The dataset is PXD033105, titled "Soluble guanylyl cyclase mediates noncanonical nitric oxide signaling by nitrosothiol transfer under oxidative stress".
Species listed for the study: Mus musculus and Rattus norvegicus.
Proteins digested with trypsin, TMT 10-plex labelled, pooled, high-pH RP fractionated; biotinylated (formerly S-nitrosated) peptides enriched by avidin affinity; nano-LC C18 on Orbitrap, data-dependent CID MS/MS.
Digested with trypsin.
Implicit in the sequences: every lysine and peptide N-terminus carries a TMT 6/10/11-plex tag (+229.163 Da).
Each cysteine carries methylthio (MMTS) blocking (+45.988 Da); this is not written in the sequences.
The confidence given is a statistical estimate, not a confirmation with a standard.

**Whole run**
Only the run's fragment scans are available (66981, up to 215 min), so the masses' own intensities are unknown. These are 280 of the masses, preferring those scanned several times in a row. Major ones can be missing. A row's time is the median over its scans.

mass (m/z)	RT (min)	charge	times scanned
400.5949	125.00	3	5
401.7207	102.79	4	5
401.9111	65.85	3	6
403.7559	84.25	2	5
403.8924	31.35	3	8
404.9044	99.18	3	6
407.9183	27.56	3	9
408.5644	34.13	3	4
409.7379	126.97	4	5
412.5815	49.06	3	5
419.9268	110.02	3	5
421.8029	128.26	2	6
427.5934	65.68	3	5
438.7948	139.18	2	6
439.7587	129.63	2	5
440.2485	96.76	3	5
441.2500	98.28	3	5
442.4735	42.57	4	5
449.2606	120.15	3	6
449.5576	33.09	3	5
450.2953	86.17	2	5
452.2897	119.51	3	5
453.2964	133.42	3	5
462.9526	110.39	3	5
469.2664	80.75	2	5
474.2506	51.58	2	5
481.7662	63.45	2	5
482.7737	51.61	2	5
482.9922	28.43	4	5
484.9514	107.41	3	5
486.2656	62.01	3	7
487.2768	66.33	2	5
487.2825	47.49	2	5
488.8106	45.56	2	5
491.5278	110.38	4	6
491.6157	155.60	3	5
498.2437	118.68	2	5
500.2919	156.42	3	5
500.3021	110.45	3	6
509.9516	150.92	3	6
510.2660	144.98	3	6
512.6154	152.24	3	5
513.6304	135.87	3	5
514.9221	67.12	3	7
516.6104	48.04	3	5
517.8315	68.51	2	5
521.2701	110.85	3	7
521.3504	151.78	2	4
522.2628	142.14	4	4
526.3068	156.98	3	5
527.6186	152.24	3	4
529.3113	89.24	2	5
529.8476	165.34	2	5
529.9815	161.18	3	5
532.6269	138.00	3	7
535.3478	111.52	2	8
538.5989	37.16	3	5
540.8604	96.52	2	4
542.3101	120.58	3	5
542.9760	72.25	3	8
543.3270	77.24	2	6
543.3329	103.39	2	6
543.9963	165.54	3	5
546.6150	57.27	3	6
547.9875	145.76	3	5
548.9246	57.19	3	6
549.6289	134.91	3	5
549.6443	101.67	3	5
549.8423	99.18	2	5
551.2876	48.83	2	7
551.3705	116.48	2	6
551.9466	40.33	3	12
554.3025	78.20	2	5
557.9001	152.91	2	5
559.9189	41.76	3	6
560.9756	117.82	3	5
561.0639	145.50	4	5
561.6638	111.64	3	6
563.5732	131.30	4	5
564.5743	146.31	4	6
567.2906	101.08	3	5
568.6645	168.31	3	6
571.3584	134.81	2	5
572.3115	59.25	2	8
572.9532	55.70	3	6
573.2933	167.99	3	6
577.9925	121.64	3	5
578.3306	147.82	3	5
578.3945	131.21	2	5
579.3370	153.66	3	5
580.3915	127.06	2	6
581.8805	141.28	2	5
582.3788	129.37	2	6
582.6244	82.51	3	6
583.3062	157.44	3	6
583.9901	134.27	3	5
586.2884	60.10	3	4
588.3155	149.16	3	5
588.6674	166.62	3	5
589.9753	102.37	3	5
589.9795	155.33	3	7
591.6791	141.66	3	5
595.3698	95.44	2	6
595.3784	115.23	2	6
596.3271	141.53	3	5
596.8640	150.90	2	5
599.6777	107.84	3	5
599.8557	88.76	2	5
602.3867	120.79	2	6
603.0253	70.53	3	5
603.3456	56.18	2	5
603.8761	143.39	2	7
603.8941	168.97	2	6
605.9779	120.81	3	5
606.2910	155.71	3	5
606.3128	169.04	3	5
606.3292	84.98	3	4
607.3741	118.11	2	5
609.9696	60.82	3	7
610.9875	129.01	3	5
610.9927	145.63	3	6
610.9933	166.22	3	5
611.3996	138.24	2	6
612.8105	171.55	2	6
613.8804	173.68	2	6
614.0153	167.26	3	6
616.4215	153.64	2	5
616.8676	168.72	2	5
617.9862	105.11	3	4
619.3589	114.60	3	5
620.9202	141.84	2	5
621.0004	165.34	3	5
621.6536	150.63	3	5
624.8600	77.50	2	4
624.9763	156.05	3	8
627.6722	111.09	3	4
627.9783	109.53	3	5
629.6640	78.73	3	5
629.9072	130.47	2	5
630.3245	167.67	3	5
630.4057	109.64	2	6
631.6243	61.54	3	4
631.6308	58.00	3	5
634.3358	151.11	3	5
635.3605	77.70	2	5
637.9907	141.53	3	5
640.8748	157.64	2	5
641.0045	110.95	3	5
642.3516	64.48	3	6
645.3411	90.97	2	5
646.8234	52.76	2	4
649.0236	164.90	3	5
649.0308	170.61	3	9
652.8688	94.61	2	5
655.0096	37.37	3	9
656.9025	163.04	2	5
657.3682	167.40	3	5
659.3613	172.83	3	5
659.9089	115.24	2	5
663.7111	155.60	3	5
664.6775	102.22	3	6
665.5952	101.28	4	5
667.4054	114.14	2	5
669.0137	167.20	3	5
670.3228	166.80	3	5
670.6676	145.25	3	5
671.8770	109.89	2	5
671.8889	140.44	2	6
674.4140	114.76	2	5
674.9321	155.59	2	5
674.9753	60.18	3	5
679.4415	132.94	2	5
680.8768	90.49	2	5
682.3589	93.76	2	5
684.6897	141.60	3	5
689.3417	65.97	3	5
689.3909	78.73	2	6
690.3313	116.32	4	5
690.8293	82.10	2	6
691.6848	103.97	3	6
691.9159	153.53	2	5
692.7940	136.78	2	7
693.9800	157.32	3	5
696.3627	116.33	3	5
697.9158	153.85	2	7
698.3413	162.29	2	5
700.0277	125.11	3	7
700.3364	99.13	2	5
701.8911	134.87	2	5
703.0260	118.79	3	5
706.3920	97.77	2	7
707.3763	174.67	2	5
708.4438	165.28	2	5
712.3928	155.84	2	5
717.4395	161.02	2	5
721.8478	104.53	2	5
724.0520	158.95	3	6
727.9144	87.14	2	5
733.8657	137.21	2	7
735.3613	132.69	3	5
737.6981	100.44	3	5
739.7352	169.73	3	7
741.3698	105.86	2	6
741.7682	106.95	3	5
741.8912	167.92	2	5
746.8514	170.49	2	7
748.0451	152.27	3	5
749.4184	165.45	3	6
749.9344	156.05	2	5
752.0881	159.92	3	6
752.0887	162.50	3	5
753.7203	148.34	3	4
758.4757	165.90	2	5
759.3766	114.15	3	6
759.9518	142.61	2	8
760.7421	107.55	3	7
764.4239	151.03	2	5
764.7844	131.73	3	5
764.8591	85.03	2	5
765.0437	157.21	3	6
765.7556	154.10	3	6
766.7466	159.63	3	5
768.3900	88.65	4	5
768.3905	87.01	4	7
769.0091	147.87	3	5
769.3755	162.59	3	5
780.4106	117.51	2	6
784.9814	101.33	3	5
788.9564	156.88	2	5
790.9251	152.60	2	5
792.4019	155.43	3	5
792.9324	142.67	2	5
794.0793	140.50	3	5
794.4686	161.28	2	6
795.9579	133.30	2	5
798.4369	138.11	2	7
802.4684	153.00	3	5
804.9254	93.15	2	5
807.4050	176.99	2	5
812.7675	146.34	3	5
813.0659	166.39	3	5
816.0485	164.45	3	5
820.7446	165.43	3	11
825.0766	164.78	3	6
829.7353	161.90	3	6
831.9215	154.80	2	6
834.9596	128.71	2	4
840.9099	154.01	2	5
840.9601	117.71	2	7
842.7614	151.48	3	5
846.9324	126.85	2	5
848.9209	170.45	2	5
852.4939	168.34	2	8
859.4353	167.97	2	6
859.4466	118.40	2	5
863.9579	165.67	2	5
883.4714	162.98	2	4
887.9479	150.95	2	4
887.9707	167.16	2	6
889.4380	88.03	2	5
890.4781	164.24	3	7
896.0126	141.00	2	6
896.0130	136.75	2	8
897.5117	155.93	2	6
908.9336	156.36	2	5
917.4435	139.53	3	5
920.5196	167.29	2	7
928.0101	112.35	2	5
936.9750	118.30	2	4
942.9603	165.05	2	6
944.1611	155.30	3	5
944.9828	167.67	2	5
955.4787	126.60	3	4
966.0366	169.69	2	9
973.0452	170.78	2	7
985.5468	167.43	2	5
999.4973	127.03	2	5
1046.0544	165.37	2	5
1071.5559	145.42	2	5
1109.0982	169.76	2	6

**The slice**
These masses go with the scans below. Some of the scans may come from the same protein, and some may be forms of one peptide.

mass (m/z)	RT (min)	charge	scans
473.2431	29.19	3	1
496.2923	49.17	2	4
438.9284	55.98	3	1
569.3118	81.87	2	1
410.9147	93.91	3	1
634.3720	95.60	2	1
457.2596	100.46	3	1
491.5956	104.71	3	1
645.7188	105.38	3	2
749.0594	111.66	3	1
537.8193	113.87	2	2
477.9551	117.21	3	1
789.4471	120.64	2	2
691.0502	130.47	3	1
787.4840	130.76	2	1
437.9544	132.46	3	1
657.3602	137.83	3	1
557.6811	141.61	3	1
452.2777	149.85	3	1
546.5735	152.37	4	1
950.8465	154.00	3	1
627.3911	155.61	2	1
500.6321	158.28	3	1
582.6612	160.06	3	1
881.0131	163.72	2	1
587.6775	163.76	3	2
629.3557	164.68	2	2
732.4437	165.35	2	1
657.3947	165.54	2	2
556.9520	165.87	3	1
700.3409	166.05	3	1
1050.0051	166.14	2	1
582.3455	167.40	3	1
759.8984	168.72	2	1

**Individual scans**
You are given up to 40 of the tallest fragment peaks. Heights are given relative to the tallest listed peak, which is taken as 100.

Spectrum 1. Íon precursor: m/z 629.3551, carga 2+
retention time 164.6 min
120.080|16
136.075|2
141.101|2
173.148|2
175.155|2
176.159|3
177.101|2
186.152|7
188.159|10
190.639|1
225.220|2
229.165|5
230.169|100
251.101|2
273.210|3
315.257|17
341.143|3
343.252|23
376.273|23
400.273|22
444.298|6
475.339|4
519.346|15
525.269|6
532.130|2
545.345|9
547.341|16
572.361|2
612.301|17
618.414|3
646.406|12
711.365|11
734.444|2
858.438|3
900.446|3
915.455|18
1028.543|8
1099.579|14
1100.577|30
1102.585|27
Proposed peptide: LGFVSCK 99%
Source protein: Tyrosine--tRNA ligase, cytoplasmic (Yars1, Q4KM49, Rattus norvegicus)
Fragment annotation: 120.080: imm(F); 230.169: intact tag; 315.257: a1; 343.252: b1; 376.273: y1; 400.273: b2; 519.346: a3; 525.269: y2; 547.341: b3; 612.301: y3; 618.414: a4; 646.406: b4; 711.365: y4; 858.438: y5; 915.455: y6

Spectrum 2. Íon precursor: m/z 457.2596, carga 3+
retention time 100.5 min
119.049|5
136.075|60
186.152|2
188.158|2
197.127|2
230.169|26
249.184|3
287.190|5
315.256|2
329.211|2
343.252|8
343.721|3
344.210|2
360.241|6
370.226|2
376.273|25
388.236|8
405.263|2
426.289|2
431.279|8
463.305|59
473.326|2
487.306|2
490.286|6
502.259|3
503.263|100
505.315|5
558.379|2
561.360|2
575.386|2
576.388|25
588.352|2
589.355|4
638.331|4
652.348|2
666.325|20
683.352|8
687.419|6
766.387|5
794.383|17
Proposed peptide: GTDYQLSK 99%
Source protein: Tyrosine--tRNA ligase, cytoplasmic (Yars1, Q4KM49, Rattus norvegicus)
Fragment annotation: 136.075: imm(Y); 230.169: intact tag; 287.190: b1; 343.721: y4-H2O^2; 344.210: y4-NH3^2; 360.241: a2; 370.226: b2-H2O; 376.273: y1; 388.236: b2; 463.305: y2; 503.263: b3; 558.379: y3-H2O; 576.388: y3; 638.331: a4; 666.325: b4; 687.419: y4-NH3; 766.387: a5; 794.383: b5

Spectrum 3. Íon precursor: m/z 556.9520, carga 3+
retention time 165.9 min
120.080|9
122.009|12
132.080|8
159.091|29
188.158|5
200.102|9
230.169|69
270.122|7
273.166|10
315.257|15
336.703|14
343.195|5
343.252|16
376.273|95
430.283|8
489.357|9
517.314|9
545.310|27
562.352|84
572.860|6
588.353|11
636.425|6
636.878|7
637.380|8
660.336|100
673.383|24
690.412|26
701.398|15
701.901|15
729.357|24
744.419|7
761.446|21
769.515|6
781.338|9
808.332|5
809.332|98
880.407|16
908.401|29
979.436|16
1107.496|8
Proposed peptide: ISDDCVAQWK 99%
Source protein: Tyrosine--tRNA ligase, cytoplasmic (Yars1, Q4KM49, Rattus norvegicus)
Fragment annotation: 159.091: imm(W); 200.102: int. AQ; 230.169: intact tag; 273.166: y2-NH3^2; 315.257: a1; 343.252: b1; 376.273: y1; 430.283: b2; 517.314: a3; 545.310: b3; 562.352: y2; 660.336: b4; 673.383: y3-NH3; 690.412: y3; 744.419: y4-NH3; 761.446: y4; 781.338: a5; 809.332: b5; 880.407: a6; 908.401: b6; 979.436: b7; 1107.496: b8

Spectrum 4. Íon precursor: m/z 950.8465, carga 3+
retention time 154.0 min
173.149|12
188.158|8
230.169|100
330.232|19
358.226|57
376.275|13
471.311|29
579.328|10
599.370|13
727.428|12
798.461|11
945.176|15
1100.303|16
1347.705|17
Proposed peptide: QLQQAQEAGAEEEVEKFTK 90%
Source protein: Flap endonuclease 1 (Fen1, Q5XIP6, Rattus norvegicus)
Fragment annotation: 230.169: intact tag; 330.232: a1; 358.226: b1; 376.275: y1; 471.311: b2; 599.370: b3; 727.428: b4; 798.461: b5; 945.176: precursor-NH3^3

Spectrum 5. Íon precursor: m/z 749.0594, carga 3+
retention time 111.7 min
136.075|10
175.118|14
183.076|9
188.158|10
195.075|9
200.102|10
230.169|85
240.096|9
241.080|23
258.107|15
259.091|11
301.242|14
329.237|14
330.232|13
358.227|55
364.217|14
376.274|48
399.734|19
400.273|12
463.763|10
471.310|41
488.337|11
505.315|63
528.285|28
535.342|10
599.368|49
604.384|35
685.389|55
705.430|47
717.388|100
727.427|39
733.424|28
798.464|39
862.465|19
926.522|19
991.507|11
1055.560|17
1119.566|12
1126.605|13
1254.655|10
Relative to scan 4, this peptide measures about 605.36 Da lighter. The peaks in common include scan 4's b1, b2, b3, b4, b5 and y1.
Proposed peptide: QLQQAQEAGAEEEVEK 99%
Source protein: Flap endonuclease 1 (Fen1, Q5XIP6, Rattus norvegicus)
Fragment annotation: 200.102: int. QA; 230.169: intact tag; 240.096: int. QE-H2O; 241.080: int. EE-H2O; 258.107: int. QE; 259.091: int. EE; 330.232: a1; 358.227: b1; 376.274: y1; 471.310: b2; 505.315: y2; 599.368: b3; 604.384: y3; 727.427: b4; 733.424: y4; 798.464: b5; 862.465: y5; 926.522: b6; 991.507: y6; 1055.560: b7; 1119.566: y8; 1126.605: b8; 1254.655: b10

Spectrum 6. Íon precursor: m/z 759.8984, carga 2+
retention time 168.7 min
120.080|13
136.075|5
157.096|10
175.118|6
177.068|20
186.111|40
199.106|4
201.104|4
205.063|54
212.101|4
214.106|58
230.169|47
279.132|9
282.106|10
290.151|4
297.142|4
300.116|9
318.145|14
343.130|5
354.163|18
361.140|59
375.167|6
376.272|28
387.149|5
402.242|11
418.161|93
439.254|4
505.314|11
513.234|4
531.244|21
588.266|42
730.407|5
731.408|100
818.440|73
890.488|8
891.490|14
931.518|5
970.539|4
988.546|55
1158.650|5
Proposed peptide: unknown

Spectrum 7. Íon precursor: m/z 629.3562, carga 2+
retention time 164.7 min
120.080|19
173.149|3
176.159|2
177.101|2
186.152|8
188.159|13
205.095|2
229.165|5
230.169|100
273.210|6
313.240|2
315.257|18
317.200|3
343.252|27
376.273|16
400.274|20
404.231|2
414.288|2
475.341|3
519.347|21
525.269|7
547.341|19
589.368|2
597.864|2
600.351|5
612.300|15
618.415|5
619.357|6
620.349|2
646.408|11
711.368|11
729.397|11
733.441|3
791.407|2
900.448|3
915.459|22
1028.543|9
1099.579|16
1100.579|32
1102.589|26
Same precursor as scan 1 and at about the same time. Recurring here: scan 1's b2, b3, b4, y1, y2, y3, y4 and y6.
Proposed peptide: LGFVSCK 99%
Source protein: Tyrosine--tRNA ligase, cytoplasmic (Yars1, Q4KM49, Rattus norvegicus)
Fragment annotation: 120.080: imm(F); 177.101: int. GF-CO; 205.095: int. GF; 230.169: intact tag; 315.257: a1; 343.252: b1; 376.273: y1; 400.274: b2; 519.347: a3; 525.269: y2; 547.341: b3; 612.300: y3; 618.415: a4; 620.349: precursor-H2O^2; 646.408: b4; 711.368: y4; 733.441: b5; 915.459: y6

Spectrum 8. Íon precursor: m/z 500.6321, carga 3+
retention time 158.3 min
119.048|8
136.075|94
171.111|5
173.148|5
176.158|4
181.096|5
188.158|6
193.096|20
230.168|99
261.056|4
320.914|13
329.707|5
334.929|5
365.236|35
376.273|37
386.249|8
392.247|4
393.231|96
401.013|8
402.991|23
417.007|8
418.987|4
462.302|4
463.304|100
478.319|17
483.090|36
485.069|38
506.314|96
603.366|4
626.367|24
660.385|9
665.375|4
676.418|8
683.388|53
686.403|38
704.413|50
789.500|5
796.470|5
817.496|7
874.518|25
Proposed peptide: YLPTLGYSK 99%
Source protein: Tyrosine--tRNA ligase, cytoplasmic (Yars1, Q4KM49, Rattus norvegicus)
Fragment annotation: 136.075: imm(Y); 171.111: int. LG; 230.168: intact tag; 365.236: a1; 376.273: y1; 393.231: b1; 463.304: y2; 478.319: a2; 506.314: b2; 603.366: b3; 626.367: y3; 665.375: y4-H2O; 676.418: a4; 683.388: y4; 686.403: b4-H2O; 704.413: b4; 789.500: a5; 796.470: y5; 817.496: b5; 874.518: b6

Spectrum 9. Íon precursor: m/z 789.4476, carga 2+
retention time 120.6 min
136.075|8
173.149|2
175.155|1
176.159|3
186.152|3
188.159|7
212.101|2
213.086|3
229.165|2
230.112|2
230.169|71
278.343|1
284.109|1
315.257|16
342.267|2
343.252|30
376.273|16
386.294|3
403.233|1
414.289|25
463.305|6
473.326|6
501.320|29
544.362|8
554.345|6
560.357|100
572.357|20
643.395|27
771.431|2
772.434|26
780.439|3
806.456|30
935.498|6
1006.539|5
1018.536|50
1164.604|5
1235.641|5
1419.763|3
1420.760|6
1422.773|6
Proposed peptide: LASAAYPDPSK 99%
Source protein: Tyrosine--tRNA ligase, cytoplasmic (Yars1, Q4KM49, Rattus norvegicus)
Fragment annotation: 136.075: imm(Y); 212.101: int. ASA-H2O; 213.086: int. PD; 230.112: int. ASA; 230.169: intact tag; 315.257: a1; 343.252: b1; 376.273: y1; 386.294: a2; 414.289: b2; 463.305: y2; 473.326: a3; 501.320: b3; 544.362: a4; 554.345: b4-H2O; 560.357: y3; 572.357: b4; 643.395: b5; 772.434: y5; 780.439: precursor-H2O^2; 806.456: b6; 935.498: y6; 1006.539: y7; 1018.536: b8; 1164.604: y9; 1235.641: y10

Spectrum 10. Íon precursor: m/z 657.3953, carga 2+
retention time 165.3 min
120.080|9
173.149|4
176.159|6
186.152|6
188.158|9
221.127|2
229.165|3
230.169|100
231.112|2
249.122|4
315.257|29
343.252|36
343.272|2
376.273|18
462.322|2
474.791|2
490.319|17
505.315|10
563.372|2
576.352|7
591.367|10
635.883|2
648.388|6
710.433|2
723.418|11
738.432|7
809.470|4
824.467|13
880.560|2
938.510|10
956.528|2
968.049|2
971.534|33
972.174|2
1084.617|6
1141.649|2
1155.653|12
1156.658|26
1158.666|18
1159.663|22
Proposed peptide: IFTFAEK 99%
Source protein: Tyrosine--tRNA ligase, cytoplasmic (Yars1, Q4KM49, Rattus norvegicus)
Fragment annotation: 120.080: imm(F); 221.127: int. FT-CO; 230.169: intact tag; 231.112: int. FT-H2O; 249.122: int. FT; 315.257: a1; 343.252: b1; 376.273: y1; 462.322: a2; 490.319: b2; 505.315: y2; 563.372: a3; 576.352: y3; 591.367: b3; 648.388: precursor-H2O^2; 723.418: y4; 738.432: b4; 809.470: b5; 824.467: y5; 938.510: b6; 971.534: y6

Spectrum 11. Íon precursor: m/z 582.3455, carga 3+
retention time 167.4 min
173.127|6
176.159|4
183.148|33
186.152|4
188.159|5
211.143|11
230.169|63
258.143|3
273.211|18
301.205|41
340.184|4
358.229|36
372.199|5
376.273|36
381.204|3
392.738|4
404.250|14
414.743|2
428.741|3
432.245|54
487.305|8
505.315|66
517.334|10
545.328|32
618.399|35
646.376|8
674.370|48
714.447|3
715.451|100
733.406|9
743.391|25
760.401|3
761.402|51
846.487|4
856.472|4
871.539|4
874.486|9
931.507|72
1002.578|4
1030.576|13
Proposed peptide: AMLESIGVPLEK 99%
Source protein: Tyrosine--tRNA ligase, cytoplasmic (Yars1, Q4KM49, Rattus norvegicus)
Fragment annotation: 183.148: int. PL-CO; 211.143: int. PL; 230.169: intact tag; 258.143: int. SIG; 273.211: a1; 301.205: b1; 340.184: int. PLE; 358.229: y4^2; 376.273: y1; 404.250: a2; 432.245: b2; 487.305: y2-H2O; 505.315: y2; 517.334: a3; 545.328: b3; 618.399: y3; 646.376: a4; 674.370: b4; 715.451: y4; 733.406: a5; 743.391: b5-H2O; 761.402: b5; 846.487: a6; 856.472: b6-H2O; 871.539: y6; 874.486: b6; 931.507: b7; 1002.578: a8; 1030.576: b8

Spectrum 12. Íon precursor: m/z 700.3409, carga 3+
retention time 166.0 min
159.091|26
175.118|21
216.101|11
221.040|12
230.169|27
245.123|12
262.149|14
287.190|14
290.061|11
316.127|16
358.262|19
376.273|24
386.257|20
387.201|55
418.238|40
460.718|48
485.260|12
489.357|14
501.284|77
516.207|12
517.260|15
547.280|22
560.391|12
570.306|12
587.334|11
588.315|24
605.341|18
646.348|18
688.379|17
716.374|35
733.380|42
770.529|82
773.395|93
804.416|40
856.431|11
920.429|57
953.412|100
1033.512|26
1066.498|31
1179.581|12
Proposed peptide: GVDSQGM(ox)LLCASVEGVSR 99%
Source protein: Tyrosine--tRNA ligase, cytoplasmic (Yars1, Q4KM49, Rattus norvegicus)
Fragment annotation: 175.118: y1; 221.040: int. CA; 230.169: intact tag; 245.123: y2-NH3; 262.149: y2; 287.190: b1; 358.262: a2; 386.257: b2; 418.238: y4; 501.284: b3; 547.280: y5; 570.306: b4-H2O; 588.315: b4; 646.348: y6; 688.379: a5; 716.374: b5; 733.380: y7; 773.395: b6; 804.416: y8; 856.431: b7-CH4SO; 920.429: b7; 953.412: y9; 1033.512: b8; 1066.498: y10; 1179.581: y11

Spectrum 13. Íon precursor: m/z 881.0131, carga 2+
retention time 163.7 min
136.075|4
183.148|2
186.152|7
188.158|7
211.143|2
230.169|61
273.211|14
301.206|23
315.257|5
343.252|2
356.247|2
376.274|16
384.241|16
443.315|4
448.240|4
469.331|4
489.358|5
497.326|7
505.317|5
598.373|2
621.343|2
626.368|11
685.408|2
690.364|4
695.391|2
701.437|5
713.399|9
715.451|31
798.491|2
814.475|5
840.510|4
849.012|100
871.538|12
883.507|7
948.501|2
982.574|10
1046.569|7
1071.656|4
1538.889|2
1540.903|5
Relative to scan 11, the neutral mass is about 16.00 Da heavier. Recurring here: that scan's b1, y1, y2, y4 and y6. Moved by the same mass: that scan's b2 to 448.240, b4 to 690.364, b8 to 1046.569.
Proposed peptide: AM(ox)LESIGVPLEK 99%
Source protein: Tyrosine--tRNA ligase, cytoplasmic (Yars1, Q4KM49, Rattus norvegicus)
Fragment annotation: 230.169: intact tag; 273.211: a1; 301.206: b1; 376.274: y1; 384.241: b2-CH4SO; 448.240: b2; 497.326: b3-CH4SO; 505.317: y2; 626.368: b4-CH4SO; 690.364: b4; 713.399: b5-CH4SO; 715.451: y4; 849.012: precursor-CH4SO^2; 871.538: y6; 883.507: b7-CH4SO; 982.574: b8-CH4SO; 1046.569: b8; 1071.656: y8

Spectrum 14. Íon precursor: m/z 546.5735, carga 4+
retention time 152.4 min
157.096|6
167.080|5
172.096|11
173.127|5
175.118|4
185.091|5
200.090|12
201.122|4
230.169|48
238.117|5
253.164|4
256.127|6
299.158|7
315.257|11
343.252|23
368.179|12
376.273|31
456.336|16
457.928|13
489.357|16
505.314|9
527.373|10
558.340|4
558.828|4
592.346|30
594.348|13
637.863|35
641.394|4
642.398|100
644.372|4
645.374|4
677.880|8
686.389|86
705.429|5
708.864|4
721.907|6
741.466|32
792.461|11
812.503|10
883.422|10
Proposed peptide: LIADVAPSAIRENDIK 99%
Source protein: Flap endonuclease 1 (Fen1, Q5XIP6, Rattus norvegicus)
Fragment annotation: 157.096: int. PS-CO; 167.080: int. PS-H2O; 185.091: int. PS; 230.169: intact tag; 238.117: int. APS-H2O; 256.127: int. APS; 315.257: a1; 343.252: b1; 376.273: y1; 456.336: b2; 457.928: y10^3; 489.357: y2; 527.373: b3; 558.828: y7^2; 594.348: y8^2; 637.863: y9^2; 642.398: b4; 677.880: y10-NH3^2; 686.389: y10^2; 721.907: y11^2; 741.466: b5; 812.503: b6

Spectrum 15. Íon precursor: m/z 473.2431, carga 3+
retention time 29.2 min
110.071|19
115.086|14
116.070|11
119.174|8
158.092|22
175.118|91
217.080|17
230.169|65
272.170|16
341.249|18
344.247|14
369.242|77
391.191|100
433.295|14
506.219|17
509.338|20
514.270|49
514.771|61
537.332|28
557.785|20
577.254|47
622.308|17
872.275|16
Proposed peptide: RPAASEADSER 90%
Source protein: Structure-specific endonuclease subunit SLX1 (Slx1b, Q5PQP5, Rattus norvegicus)
Fragment annotation: 158.092: y1-NH3; 175.118: y1; 217.080: int. SE; 230.169: intact tag; 391.191: y3; 506.219: y4; 514.270: b8^2; 514.771: b8^2 M+1; 537.332: b3-NH3; 557.785: b9^2; 577.254: y5; 622.308: b10^2

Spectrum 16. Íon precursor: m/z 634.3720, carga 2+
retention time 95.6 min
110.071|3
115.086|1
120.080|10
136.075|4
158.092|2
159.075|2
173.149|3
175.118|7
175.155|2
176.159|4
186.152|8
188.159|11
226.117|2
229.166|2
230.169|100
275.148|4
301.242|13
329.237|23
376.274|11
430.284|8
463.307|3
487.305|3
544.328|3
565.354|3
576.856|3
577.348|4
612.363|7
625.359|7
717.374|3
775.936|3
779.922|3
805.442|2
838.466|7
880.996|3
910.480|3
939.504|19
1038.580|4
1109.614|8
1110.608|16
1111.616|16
Proposed peptide: VTGGFNSK 99%
Source protein: Pseudouridylate synthase 1 homolog (Pus1, Q4KM92, Rattus norvegicus)
Fragment annotation: 120.080: imm(F); 230.169: intact tag; 301.242: a1; 329.237: b1; 376.274: y1; 430.284: b2; 463.307: y2; 487.305: b3; 544.328: b4; 577.348: y3; 805.442: b6; 838.466: y6; 939.504: y7

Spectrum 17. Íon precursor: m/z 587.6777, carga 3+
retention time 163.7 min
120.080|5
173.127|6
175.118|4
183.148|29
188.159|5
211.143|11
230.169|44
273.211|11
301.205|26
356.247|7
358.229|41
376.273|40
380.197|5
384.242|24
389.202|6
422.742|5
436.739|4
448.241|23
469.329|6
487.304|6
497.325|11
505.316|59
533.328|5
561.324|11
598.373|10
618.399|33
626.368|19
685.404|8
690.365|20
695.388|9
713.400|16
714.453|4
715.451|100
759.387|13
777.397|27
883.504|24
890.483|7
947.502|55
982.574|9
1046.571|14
The same neutral mass as scan 13, in a different charge state and at about the same time. Shared peaks include that scan's b1, b2, b4, b8, y1, y2 and y4.
Proposed peptide: AM(ox)LESIGVPLEK 99%
Source protein: Tyrosine--tRNA ligase, cytoplasmic (Yars1, Q4KM49, Rattus norvegicus)
Fragment annotation: 183.148: int. PL-CO; 211.143: int. PL; 230.169: intact tag; 273.211: a1; 301.205: b1; 358.229: y4^2; 376.273: y1; 384.242: b2-CH4SO; 448.241: b2; 487.304: y2-H2O; 497.325: b3-CH4SO; 505.316: y2; 533.328: a3; 561.324: b3; 618.399: y3; 626.368: b4-CH4SO; 690.365: b4; 713.400: b5-CH4SO; 715.451: y4; 759.387: b5-H2O; 777.397: b5; 883.504: b7-CH4SO; 890.483: b6; 947.502: b7; 982.574: b8-CH4SO; 1046.571: b8

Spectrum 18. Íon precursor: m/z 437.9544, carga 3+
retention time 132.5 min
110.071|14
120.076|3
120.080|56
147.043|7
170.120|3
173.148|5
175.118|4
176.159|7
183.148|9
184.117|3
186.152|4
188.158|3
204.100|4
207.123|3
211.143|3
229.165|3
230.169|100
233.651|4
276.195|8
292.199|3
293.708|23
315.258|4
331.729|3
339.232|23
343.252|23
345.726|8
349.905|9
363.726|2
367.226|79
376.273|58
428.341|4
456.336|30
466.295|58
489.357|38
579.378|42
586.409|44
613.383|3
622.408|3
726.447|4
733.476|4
Proposed peptide: HVLFPLK 99%
Source protein: Tyrosine--tRNA ligase, cytoplasmic (Yars1, Q4KM49, Rattus norvegicus)
Fragment annotation: 110.071: imm(H); 120.080: imm(F); 183.148: int. PL-CO; 184.117: b1^2; 211.143: int. PL; 230.169: intact tag; 233.651: b2^2; 293.708: y3^2; 339.232: a1; 363.726: b4^2; 367.226: b1; 376.273: y1; 466.295: b2; 489.357: y2; 579.378: b3; 586.409: y3; 726.447: b4; 733.476: y4

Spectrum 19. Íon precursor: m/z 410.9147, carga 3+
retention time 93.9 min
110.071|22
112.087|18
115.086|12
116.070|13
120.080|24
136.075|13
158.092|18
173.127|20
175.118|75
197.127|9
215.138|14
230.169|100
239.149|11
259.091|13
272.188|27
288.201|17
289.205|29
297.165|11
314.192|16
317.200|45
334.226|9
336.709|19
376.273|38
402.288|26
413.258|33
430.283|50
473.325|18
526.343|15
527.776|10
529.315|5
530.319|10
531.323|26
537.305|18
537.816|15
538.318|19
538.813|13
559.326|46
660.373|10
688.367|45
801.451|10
Proposed peptide: SIEEIVRR 99%
Source protein: Flap endonuclease 1 (Fen1, Q5XIP6, Rattus norvegicus)
Fragment annotation: 112.087: imm(R-NH3); 158.092: y1-NH3; 175.118: y1; 230.169: intact tag; 259.091: int. EE; 272.188: y4^2; 289.205: a1; 314.192: y2-NH3; 317.200: b1; 336.709: y5^2; 402.288: a2; 413.258: y3-NH3; 430.283: b2; 526.343: y4-NH3; 559.326: b3; 660.373: a4; 688.367: b4; 801.451: b5

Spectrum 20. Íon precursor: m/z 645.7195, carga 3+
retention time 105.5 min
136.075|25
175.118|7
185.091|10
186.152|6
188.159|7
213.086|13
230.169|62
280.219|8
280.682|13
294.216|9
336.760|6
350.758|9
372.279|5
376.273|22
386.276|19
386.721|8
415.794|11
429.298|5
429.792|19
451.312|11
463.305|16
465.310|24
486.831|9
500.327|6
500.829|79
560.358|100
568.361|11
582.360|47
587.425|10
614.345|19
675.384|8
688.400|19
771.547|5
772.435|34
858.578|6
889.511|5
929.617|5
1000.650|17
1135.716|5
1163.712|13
Against scan 9, the neutral mass is about 357.26 Da heavier. The peaks in common include scan 9's y1, y2, y3 and y5. Moved by the same mass: that scan's b2 to 771.547 (b3 here), b3 to 858.578 (b4 here), b4 to 929.617 (b5 here), b5 to 1000.650 (b6 here), b6 to 1163.712 (b7 here).
Proposed peptide: KLASAAYPDPSK 99%
Source protein: Tyrosine--tRNA ligase, cytoplasmic (Yars1, Q4KM49, Rattus norvegicus)
Fragment annotation: 136.075: imm(Y); 185.091: int. PS; 213.086: int. PD; 230.169: intact tag; 280.682: y3^2; 294.216: b1^2; 350.758: b2^2; 376.273: y1; 386.276: b3^2; 386.721: y5^2; 429.792: b4^2; 463.305: y2; 465.310: b5^2; 500.829: b6^2; 560.358: y3; 582.360: b7^2; 587.425: b1; 675.384: y4; 688.400: b9^2; 771.547: b3; 772.435: y5; 858.578: b4; 929.617: b5; 1000.650: b6; 1135.716: a7; 1163.712: b7

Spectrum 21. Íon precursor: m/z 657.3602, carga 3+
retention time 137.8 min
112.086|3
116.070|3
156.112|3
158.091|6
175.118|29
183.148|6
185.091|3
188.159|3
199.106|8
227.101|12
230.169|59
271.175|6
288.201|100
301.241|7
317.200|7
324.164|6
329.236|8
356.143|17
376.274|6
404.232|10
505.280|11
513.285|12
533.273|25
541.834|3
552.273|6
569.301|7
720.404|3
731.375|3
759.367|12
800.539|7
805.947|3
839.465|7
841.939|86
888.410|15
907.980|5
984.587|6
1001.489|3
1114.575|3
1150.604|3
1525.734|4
Proposed peptide: SSEPEEIIPSRLDIR 99%
Source protein: Tyrosine--tRNA ligase, cytoplasmic (Yars1, Q4KM49, Rattus norvegicus)
Fragment annotation: 112.086: imm(R-NH3); 158.091: y1-NH3; 175.118: y1; 185.091: int. PS; 199.106: int. EP-CO; 227.101: int. EP; 230.169: intact tag; 271.175: y2-NH3; 288.201: y2; 317.200: b1; 356.143: int. EPE; 404.232: b2; 505.280: a3; 533.273: b3; 541.834: y9^2; 569.301: int. PSRLD; 731.375: a5; 759.367: b5; 839.465: y7-NH3; 841.939: b13^2; 888.410: b6; 1001.489: b7; 1114.575: b8

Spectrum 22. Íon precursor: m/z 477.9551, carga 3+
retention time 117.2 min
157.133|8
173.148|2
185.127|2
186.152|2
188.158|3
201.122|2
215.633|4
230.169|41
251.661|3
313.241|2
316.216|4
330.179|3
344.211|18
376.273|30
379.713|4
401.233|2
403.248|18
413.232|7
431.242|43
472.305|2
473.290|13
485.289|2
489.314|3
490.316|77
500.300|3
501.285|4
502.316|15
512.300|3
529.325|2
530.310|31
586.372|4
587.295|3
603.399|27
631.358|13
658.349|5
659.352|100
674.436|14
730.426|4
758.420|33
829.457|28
Proposed peptide: NSVEVALNK 99%
Source protein: Tyrosine--tRNA ligase, cytoplasmic (Yars1, Q4KM49, Rattus norvegicus)
Fragment annotation: 157.133: int. AL-CO; 185.127: int. AL; 230.169: intact tag; 316.216: a1; 344.211: b1; 376.273: y1; 403.248: a2; 413.232: b2-H2O; 431.242: b2; 472.305: y2-H2O; 473.290: y2-NH3; 490.316: y2; 502.316: a3; 512.300: b3-H2O; 530.310: b3; 586.372: y3-NH3; 603.399: y3; 631.358: a4; 659.352: b4; 674.436: y4; 730.426: a5; 758.420: b5; 829.457: b6

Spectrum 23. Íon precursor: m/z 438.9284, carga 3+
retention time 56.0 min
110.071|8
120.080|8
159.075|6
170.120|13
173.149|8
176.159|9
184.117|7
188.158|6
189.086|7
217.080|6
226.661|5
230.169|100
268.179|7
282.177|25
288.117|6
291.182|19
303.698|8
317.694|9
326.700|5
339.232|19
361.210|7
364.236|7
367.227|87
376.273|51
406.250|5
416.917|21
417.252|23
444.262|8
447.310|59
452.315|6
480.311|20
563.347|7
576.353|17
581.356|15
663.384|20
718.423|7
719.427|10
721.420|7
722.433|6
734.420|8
Proposed peptide: HLTASEAK 99%
Source protein: Flap endonuclease 1 (Fen1, Q5XIP6, Rattus norvegicus)
Fragment annotation: 110.071: imm(H); 159.075: int. AS; 184.117: b1^2; 189.086: int. SE-CO; 217.080: int. SE; 230.169: intact tag; 282.177: b3-H2O^2; 288.117: int. ASE; 291.182: b3^2; 317.694: b4-H2O^2; 326.700: b4^2; 339.232: a1; 361.210: b5-H2O^2; 367.227: b1; 376.273: y1; 447.310: y2; 452.315: a2; 480.311: b2; 563.347: b3-H2O; 576.353: y3; 581.356: b3; 663.384: y4; 721.420: b5-H2O; 734.420: y5

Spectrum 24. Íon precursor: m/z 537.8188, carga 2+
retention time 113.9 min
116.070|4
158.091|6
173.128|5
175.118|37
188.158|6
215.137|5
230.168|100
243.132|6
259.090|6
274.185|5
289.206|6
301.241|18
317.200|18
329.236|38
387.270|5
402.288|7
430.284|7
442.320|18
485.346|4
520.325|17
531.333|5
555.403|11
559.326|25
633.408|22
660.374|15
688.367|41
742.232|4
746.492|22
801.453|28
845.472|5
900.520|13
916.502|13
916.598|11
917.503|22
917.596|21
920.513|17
Relative to scan 19, this peptide measures about 156.10 Da lighter. Shared peaks include that scan's b1, b2, b3, b4, b5 and y1.
Proposed peptide: SIEEIVR 99%
Source protein: Flap endonuclease 1 (Fen1, Q5XIP6, Rattus norvegicus)
Fragment annotation: 158.091: y1-NH3; 175.118: y1; 230.168: intact tag; 274.185: y2; 289.206: a1; 317.200: b1; 387.270: y3; 402.288: a2; 430.284: b2; 531.333: a3; 559.326: b3; 660.374: a4; 688.367: b4; 801.453: b5; 900.520: b6

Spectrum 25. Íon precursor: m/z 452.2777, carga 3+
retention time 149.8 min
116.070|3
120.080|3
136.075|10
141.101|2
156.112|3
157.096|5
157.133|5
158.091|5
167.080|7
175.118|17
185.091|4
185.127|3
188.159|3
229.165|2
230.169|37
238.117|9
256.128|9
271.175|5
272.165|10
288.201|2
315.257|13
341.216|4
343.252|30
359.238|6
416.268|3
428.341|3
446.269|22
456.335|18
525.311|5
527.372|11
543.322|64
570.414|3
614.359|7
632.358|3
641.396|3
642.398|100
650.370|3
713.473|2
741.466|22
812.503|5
Compared with scan 14, the neutral mass is about 828.45 Da lighter. Recurring here: that scan's b1, b2, b3, b4, b5 and b6. Moved by the same mass, divided by the ion's charge: that scan's y10^2 to 272.165 (y5^2 here).
Proposed peptide: LIADVAPSAIR 99%
Source protein: Flap endonuclease 1 (Fen1, Q5XIP6, Rattus norvegicus)
Fragment annotation: 157.096: int. PS-CO; 157.133: int. IA-CO; 158.091: y1-NH3; 167.080: int. PS-H2O; 175.118: y1; 185.091: int. PS; 185.127: int. IA; 230.169: intact tag; 238.117: int. APS-H2O; 256.128: int. APS; 271.175: y2-NH3; 272.165: y5^2; 288.201: y2; 315.257: a1; 343.252: b1; 359.238: y3; 428.341: a2; 446.269: y4; 456.335: b2; 525.311: y5-H2O; 527.372: b3; 543.322: y5; 614.359: y6; 642.398: b4; 713.473: a5; 741.466: b5; 812.503: b6

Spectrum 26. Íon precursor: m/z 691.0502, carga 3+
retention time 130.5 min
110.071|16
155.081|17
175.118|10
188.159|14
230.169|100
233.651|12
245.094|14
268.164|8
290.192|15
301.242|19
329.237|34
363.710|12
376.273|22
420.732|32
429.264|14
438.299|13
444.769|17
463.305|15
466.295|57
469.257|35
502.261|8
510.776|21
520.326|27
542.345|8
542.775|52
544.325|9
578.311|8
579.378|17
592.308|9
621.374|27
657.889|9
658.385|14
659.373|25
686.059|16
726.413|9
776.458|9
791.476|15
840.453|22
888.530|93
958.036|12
Proposed peptide: VHLM(ox)NPM(ox)VPGLTGSK 99%
Source protein: Tyrosine--tRNA ligase, cytoplasmic (Yars1, Q4KM49, Rattus norvegicus)
Fragment annotation: 110.071: imm(H); 155.081: int. PG; 230.169: intact tag; 233.651: b2^2; 245.094: int. PM(ox); 268.164: int. PGL; 290.192: b3^2; 301.242: a1; 329.237: b1; 363.710: b4^2; 376.273: y1; 420.732: b5^2; 438.299: a2; 444.769: y7^2; 463.305: y2; 466.295: b2; 469.257: b6^2; 520.326: y3; 542.775: b7^2; 579.378: b3; 592.308: b8^2; 621.374: y4; 726.413: b4; 776.458: b5-CH4SO; 791.476: y6; 840.453: b5; 888.530: y7

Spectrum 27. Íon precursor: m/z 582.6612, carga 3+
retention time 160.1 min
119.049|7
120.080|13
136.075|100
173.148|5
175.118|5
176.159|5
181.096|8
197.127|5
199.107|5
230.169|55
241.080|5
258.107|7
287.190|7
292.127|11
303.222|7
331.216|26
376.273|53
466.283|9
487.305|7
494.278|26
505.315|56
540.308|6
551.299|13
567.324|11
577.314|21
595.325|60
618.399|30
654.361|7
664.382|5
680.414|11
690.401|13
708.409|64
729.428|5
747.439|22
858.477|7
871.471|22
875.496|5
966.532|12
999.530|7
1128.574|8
Proposed peptide: TYTIYQELEK 99%
Source protein: Tyrosine--tRNA ligase, cytoplasmic (Yars1, Q4KM49, Rattus norvegicus)
Fragment annotation: 136.075: imm(Y); 230.169: intact tag; 258.107: int. QE; 292.127: int. YQ; 303.222: a1; 331.216: b1; 376.273: y1; 466.283: a2; 487.305: y2-H2O; 494.278: b2; 505.315: y2; 567.324: a3; 577.314: b3-H2O; 595.325: b3; 618.399: y3; 680.414: a4; 690.401: b4-H2O; 708.409: b4; 729.428: y4-H2O; 747.439: y4; 858.477: y5-NH3; 871.471: b5; 875.496: y5; 999.530: b6; 1128.574: b7

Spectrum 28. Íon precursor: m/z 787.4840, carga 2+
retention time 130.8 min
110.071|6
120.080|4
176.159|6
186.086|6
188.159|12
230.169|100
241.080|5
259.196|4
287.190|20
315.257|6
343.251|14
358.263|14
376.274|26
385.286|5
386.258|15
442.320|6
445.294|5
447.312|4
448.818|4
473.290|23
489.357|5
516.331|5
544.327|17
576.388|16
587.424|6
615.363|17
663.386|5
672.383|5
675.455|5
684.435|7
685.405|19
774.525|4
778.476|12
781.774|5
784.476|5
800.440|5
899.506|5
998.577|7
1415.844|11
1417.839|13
Proposed peptide: GVSAAGQVVSLK 99%
Source protein: Pseudouridylate synthase 1 homolog (Pus1, Q4KM92, Rattus norvegicus)
Fragment annotation: 186.086: int. GQ; 230.169: intact tag; 259.196: a1; 287.190: b1; 358.263: a2; 376.274: y1; 386.258: b2; 445.294: a3; 473.290: b3; 489.357: y2; 516.331: a4; 544.327: b4; 576.388: y3; 615.363: b5; 672.383: b6; 675.455: y4; 774.525: y5; 778.476: precursor-H2O^2; 800.440: b7; 899.506: b8; 998.577: b9

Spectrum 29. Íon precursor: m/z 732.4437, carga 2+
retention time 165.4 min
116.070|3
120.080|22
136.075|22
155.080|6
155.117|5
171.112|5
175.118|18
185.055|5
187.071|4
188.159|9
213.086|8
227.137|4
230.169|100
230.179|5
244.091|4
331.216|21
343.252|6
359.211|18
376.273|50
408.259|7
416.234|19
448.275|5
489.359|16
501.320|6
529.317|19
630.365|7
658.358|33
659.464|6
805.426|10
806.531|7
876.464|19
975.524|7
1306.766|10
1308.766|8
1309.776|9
Proposed peptide: EGLEFAVIK 99%
Source protein: Pseudouridylate synthase 1 homolog (Pus1, Q4KM92, Rattus norvegicus)
Fragment annotation: 120.080: imm(F); 171.112: int. GL; 230.169: intact tag; 331.216: a1; 359.211: b1; 376.273: y1; 416.234: b2; 489.359: y2; 501.320: a3; 529.317: b3; 630.365: a4; 658.358: b4; 659.464: y4; 805.426: b5; 806.531: y5; 876.464: b6; 975.524: b7

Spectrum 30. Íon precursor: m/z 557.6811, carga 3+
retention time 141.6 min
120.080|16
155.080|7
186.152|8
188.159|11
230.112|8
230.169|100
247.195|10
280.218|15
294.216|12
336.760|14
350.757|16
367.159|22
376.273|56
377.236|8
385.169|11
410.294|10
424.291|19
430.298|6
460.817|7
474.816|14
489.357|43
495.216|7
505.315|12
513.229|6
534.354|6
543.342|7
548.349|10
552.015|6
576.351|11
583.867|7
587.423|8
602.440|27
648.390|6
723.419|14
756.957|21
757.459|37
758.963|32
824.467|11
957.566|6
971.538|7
Relative to scan 10, this peptide measures about 357.25 Da heavier. The peaks in common include that scan's y1, y2, y3, y4, y5 and y6.
Proposed peptide: KIFTFAEK 90%
Source protein: Tyrosine--tRNA ligase, cytoplasmic (Yars1, Q4KM49, Rattus norvegicus)
Fragment annotation: 120.080: imm(F); 230.169: intact tag; 294.216: b1^2; 350.757: b2^2; 376.273: y1; 424.291: b3^2; 474.816: b4^2; 505.315: y2; 548.349: b5^2; 576.351: y3; 583.867: b6^2; 587.423: b1; 648.390: b7^2; 723.419: y4; 824.467: y5; 971.538: y6

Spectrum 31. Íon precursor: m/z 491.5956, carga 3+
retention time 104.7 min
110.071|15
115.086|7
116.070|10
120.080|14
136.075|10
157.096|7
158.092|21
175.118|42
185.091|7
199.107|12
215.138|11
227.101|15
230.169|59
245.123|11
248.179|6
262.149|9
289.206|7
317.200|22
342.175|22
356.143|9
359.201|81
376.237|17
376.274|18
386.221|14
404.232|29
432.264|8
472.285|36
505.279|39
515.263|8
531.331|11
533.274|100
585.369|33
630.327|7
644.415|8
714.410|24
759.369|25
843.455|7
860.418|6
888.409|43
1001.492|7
Against scan 21, the neutral mass is about 497.29 Da lighter. Shared peaks include scan 21's b1, b2, b3, b5, b6, b7 and y1.
Proposed peptide: SSEPEEIIPSR 99%
Source protein: Tyrosine--tRNA ligase, cytoplasmic (Yars1, Q4KM49, Rattus norvegicus)
Fragment annotation: 157.096: int. PS-CO; 158.092: y1-NH3; 175.118: y1; 185.091: int. PS; 199.107: int. EP-CO; 227.101: int. EP; 230.169: intact tag; 245.123: y2-NH3; 262.149: y2; 289.206: a1; 317.200: b1; 342.175: y3-NH3; 356.143: int. EPE; 359.201: y3; 376.237: a2; 386.221: b2-H2O; 404.232: b2; 472.285: y4; 505.279: a3; 515.263: b3-H2O; 533.274: b3; 585.369: y5; 630.327: b4; 714.410: y6; 759.369: b5; 843.455: y7; 860.418: a6; 888.409: b6; 1001.492: b7

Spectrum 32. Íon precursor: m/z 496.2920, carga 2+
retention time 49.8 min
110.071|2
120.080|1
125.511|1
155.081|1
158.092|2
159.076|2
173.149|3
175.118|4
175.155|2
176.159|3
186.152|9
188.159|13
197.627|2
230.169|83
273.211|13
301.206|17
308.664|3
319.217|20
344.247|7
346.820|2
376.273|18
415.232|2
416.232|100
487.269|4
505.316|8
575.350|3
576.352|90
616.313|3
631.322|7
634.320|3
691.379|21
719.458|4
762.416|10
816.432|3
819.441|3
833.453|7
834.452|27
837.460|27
Proposed peptide: no peptide assigned

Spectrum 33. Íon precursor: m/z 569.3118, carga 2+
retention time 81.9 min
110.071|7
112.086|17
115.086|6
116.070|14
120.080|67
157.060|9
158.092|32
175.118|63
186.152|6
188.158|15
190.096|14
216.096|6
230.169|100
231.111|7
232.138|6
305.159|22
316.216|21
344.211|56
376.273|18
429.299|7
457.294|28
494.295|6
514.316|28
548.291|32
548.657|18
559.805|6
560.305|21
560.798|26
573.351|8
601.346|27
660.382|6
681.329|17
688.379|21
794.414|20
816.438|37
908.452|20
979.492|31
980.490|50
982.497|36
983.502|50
Proposed peptide: NLGSSQFR 99%
Source protein: Pseudouridylate synthase 1 homolog (Pus1, Q4KM92, Rattus norvegicus)
Fragment annotation: 112.086: imm(R-NH3); 120.080: imm(F); 158.092: y1-NH3; 175.118: y1; 216.096: int. SQ; 230.169: intact tag; 305.159: y2-NH3; 316.216: a1; 344.211: b1; 429.299: a2; 457.294: b2; 514.316: b3; 560.305: precursor-H2O^2; 560.798: precursor-NH3^2; 573.351: a4; 601.346: b4; 660.382: a5; 681.329: y6; 688.379: b5; 794.414: y7; 816.438: b6

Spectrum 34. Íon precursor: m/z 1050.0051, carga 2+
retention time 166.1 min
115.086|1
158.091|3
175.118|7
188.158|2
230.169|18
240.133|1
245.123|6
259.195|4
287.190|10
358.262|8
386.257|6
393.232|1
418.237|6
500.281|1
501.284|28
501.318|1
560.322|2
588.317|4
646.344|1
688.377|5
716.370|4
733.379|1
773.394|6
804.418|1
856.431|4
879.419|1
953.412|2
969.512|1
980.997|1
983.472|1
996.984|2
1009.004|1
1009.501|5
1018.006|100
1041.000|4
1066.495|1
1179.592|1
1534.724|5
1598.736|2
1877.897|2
The same neutral mass as scan 12, in a different charge state and at about the same time. The peaks in common include scan 12's b6, y1, y4, y6, y7, y8, y9 and y10.
Proposed peptide: GVDSQGM(ox)LLCASVEGVSR 99%
Source protein: Tyrosine--tRNA ligase, cytoplasmic (Yars1, Q4KM49, Rattus norvegicus)
Fragment annotation: 158.091: y1-NH3; 175.118: y1; 230.169: intact tag; 245.123: y2-NH3; 259.195: a1; 287.190: b1; 358.262: a2; 386.257: b2; 418.237: y4; 501.284: b3; 560.322: a4; 588.317: b4; 646.344: y6; 688.377: a5; 716.370: b5; 733.379: y7; 773.394: b6; 804.418: y8; 856.431: b7-CH4SO; 953.412: y9; 969.512: b8-CH4SO; 1018.006: precursor-CH4SO^2; 1041.000: precursor-H2O^2; 1066.495: y10; 1534.724: b13-H2O; 1598.736: y15

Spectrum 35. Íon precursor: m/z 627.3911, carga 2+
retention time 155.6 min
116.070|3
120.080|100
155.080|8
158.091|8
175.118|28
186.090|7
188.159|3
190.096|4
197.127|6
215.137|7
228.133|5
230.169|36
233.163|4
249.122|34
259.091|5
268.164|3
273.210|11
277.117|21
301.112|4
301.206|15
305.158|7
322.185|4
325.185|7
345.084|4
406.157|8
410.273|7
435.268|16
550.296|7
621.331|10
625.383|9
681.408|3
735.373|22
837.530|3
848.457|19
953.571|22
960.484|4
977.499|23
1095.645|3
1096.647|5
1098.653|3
Proposed peptide: APGLGLVLER 90%
Source protein: Pseudouridylate synthase 1 homolog (Pus1, Q4KM92, Rattus norvegicus)
Fragment annotation: 158.091: y1-NH3; 175.118: y1; 230.169: intact tag; 273.210: a1; 301.206: b1; 625.383: b5; 837.530: b7; 953.571: y9

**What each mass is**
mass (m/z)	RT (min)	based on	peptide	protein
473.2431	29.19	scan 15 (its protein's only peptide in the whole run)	RPAASEADSER	Slx1b (rests on one peptide)
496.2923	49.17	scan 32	not assigned	-
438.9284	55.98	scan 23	HLTASEAK	Fen1
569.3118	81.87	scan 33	NLGSSQFR	Pus1
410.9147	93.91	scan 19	SIEEIVRR	Fen1
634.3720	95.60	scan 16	VTGGFNSK	Pus1
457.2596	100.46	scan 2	GTDYQLSK	Yars1
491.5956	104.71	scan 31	SSEPEEIIPSR	Yars1
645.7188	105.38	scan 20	KLASAAYPDPSK	Yars1
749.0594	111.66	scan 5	QLQQAQEAGAEEEVEK	Fen1
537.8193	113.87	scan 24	SIEEIVR	Fen1
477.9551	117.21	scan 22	NSVEVALNK	Yars1
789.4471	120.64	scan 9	LASAAYPDPSK	Yars1
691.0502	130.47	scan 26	VHLM(ox)NPM(ox)VPGLTGSK	Yars1
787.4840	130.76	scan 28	GVSAAGQVVSLK	Pus1
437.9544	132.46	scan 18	HVLFPLK	Yars1
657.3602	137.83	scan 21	SSEPEEIIPSRLDIR	Yars1
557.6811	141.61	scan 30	KIFTFAEK	Yars1
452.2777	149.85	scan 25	LIADVAPSAIR	Fen1
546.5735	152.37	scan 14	LIADVAPSAIRENDIK	Fen1
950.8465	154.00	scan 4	QLQQAQEAGAEEEVEKFTK	Fen1
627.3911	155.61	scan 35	APGLGLVLER	Pus1
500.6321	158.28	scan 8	YLPTLGYSK	Yars1
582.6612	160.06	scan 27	TYTIYQELEK	Yars1
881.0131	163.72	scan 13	AM(ox)LESIGVPLEK	Yars1
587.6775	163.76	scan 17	AM(ox)LESIGVPLEK	Yars1
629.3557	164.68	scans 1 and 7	LGFVSCK	Yars1
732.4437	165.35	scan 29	EGLEFAVIK	Pus1
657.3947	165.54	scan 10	IFTFAEK	Yars1
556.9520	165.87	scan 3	ISDDCVAQWK	Yars1
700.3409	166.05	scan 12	GVDSQGM(ox)LLCASVEGVSR	Yars1
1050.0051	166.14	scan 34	GVDSQGM(ox)LLCASVEGVSR	Yars1
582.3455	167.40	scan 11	AMLESIGVPLEK	Yars1
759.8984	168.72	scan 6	not assigned	-

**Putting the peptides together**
- Scans 1, 2, 3, 7, 8, 9, 10, 11, 12, 13, 17, 18, 20, 21, 22, 26, 27, 30, 31 and 34: 16 peptides of Tyrosine--tRNA ligase, cytoplasmic (Yars1, Q4KM49, Rattus norvegicus). These scans cover residues 103-114, 120-127, 190-206, 208-222, 266-272, 288-297, 311-319, 335-346, 357-371, 433-450, 497-506 and 514-520 of its 528 residues.
- Scans 4, 5, 14, 19, 23, 24 and 25: 7 peptides of Flap endonuclease 1 (Fen1, Q5XIP6, Rattus norvegicus). These scans cover residues 9-24, 110-128, 193-200 and 255-262 of its 380 residues.
- Scans 16, 28, 29, 33 and 35: 5 peptides of Pseudouridylate synthase 1 homolog (Pus1, Q4KM92, Rattus norvegicus). These scans cover residues 99-106, 144-155, 182-189, 271-279 and 324-333 of its 423 residues.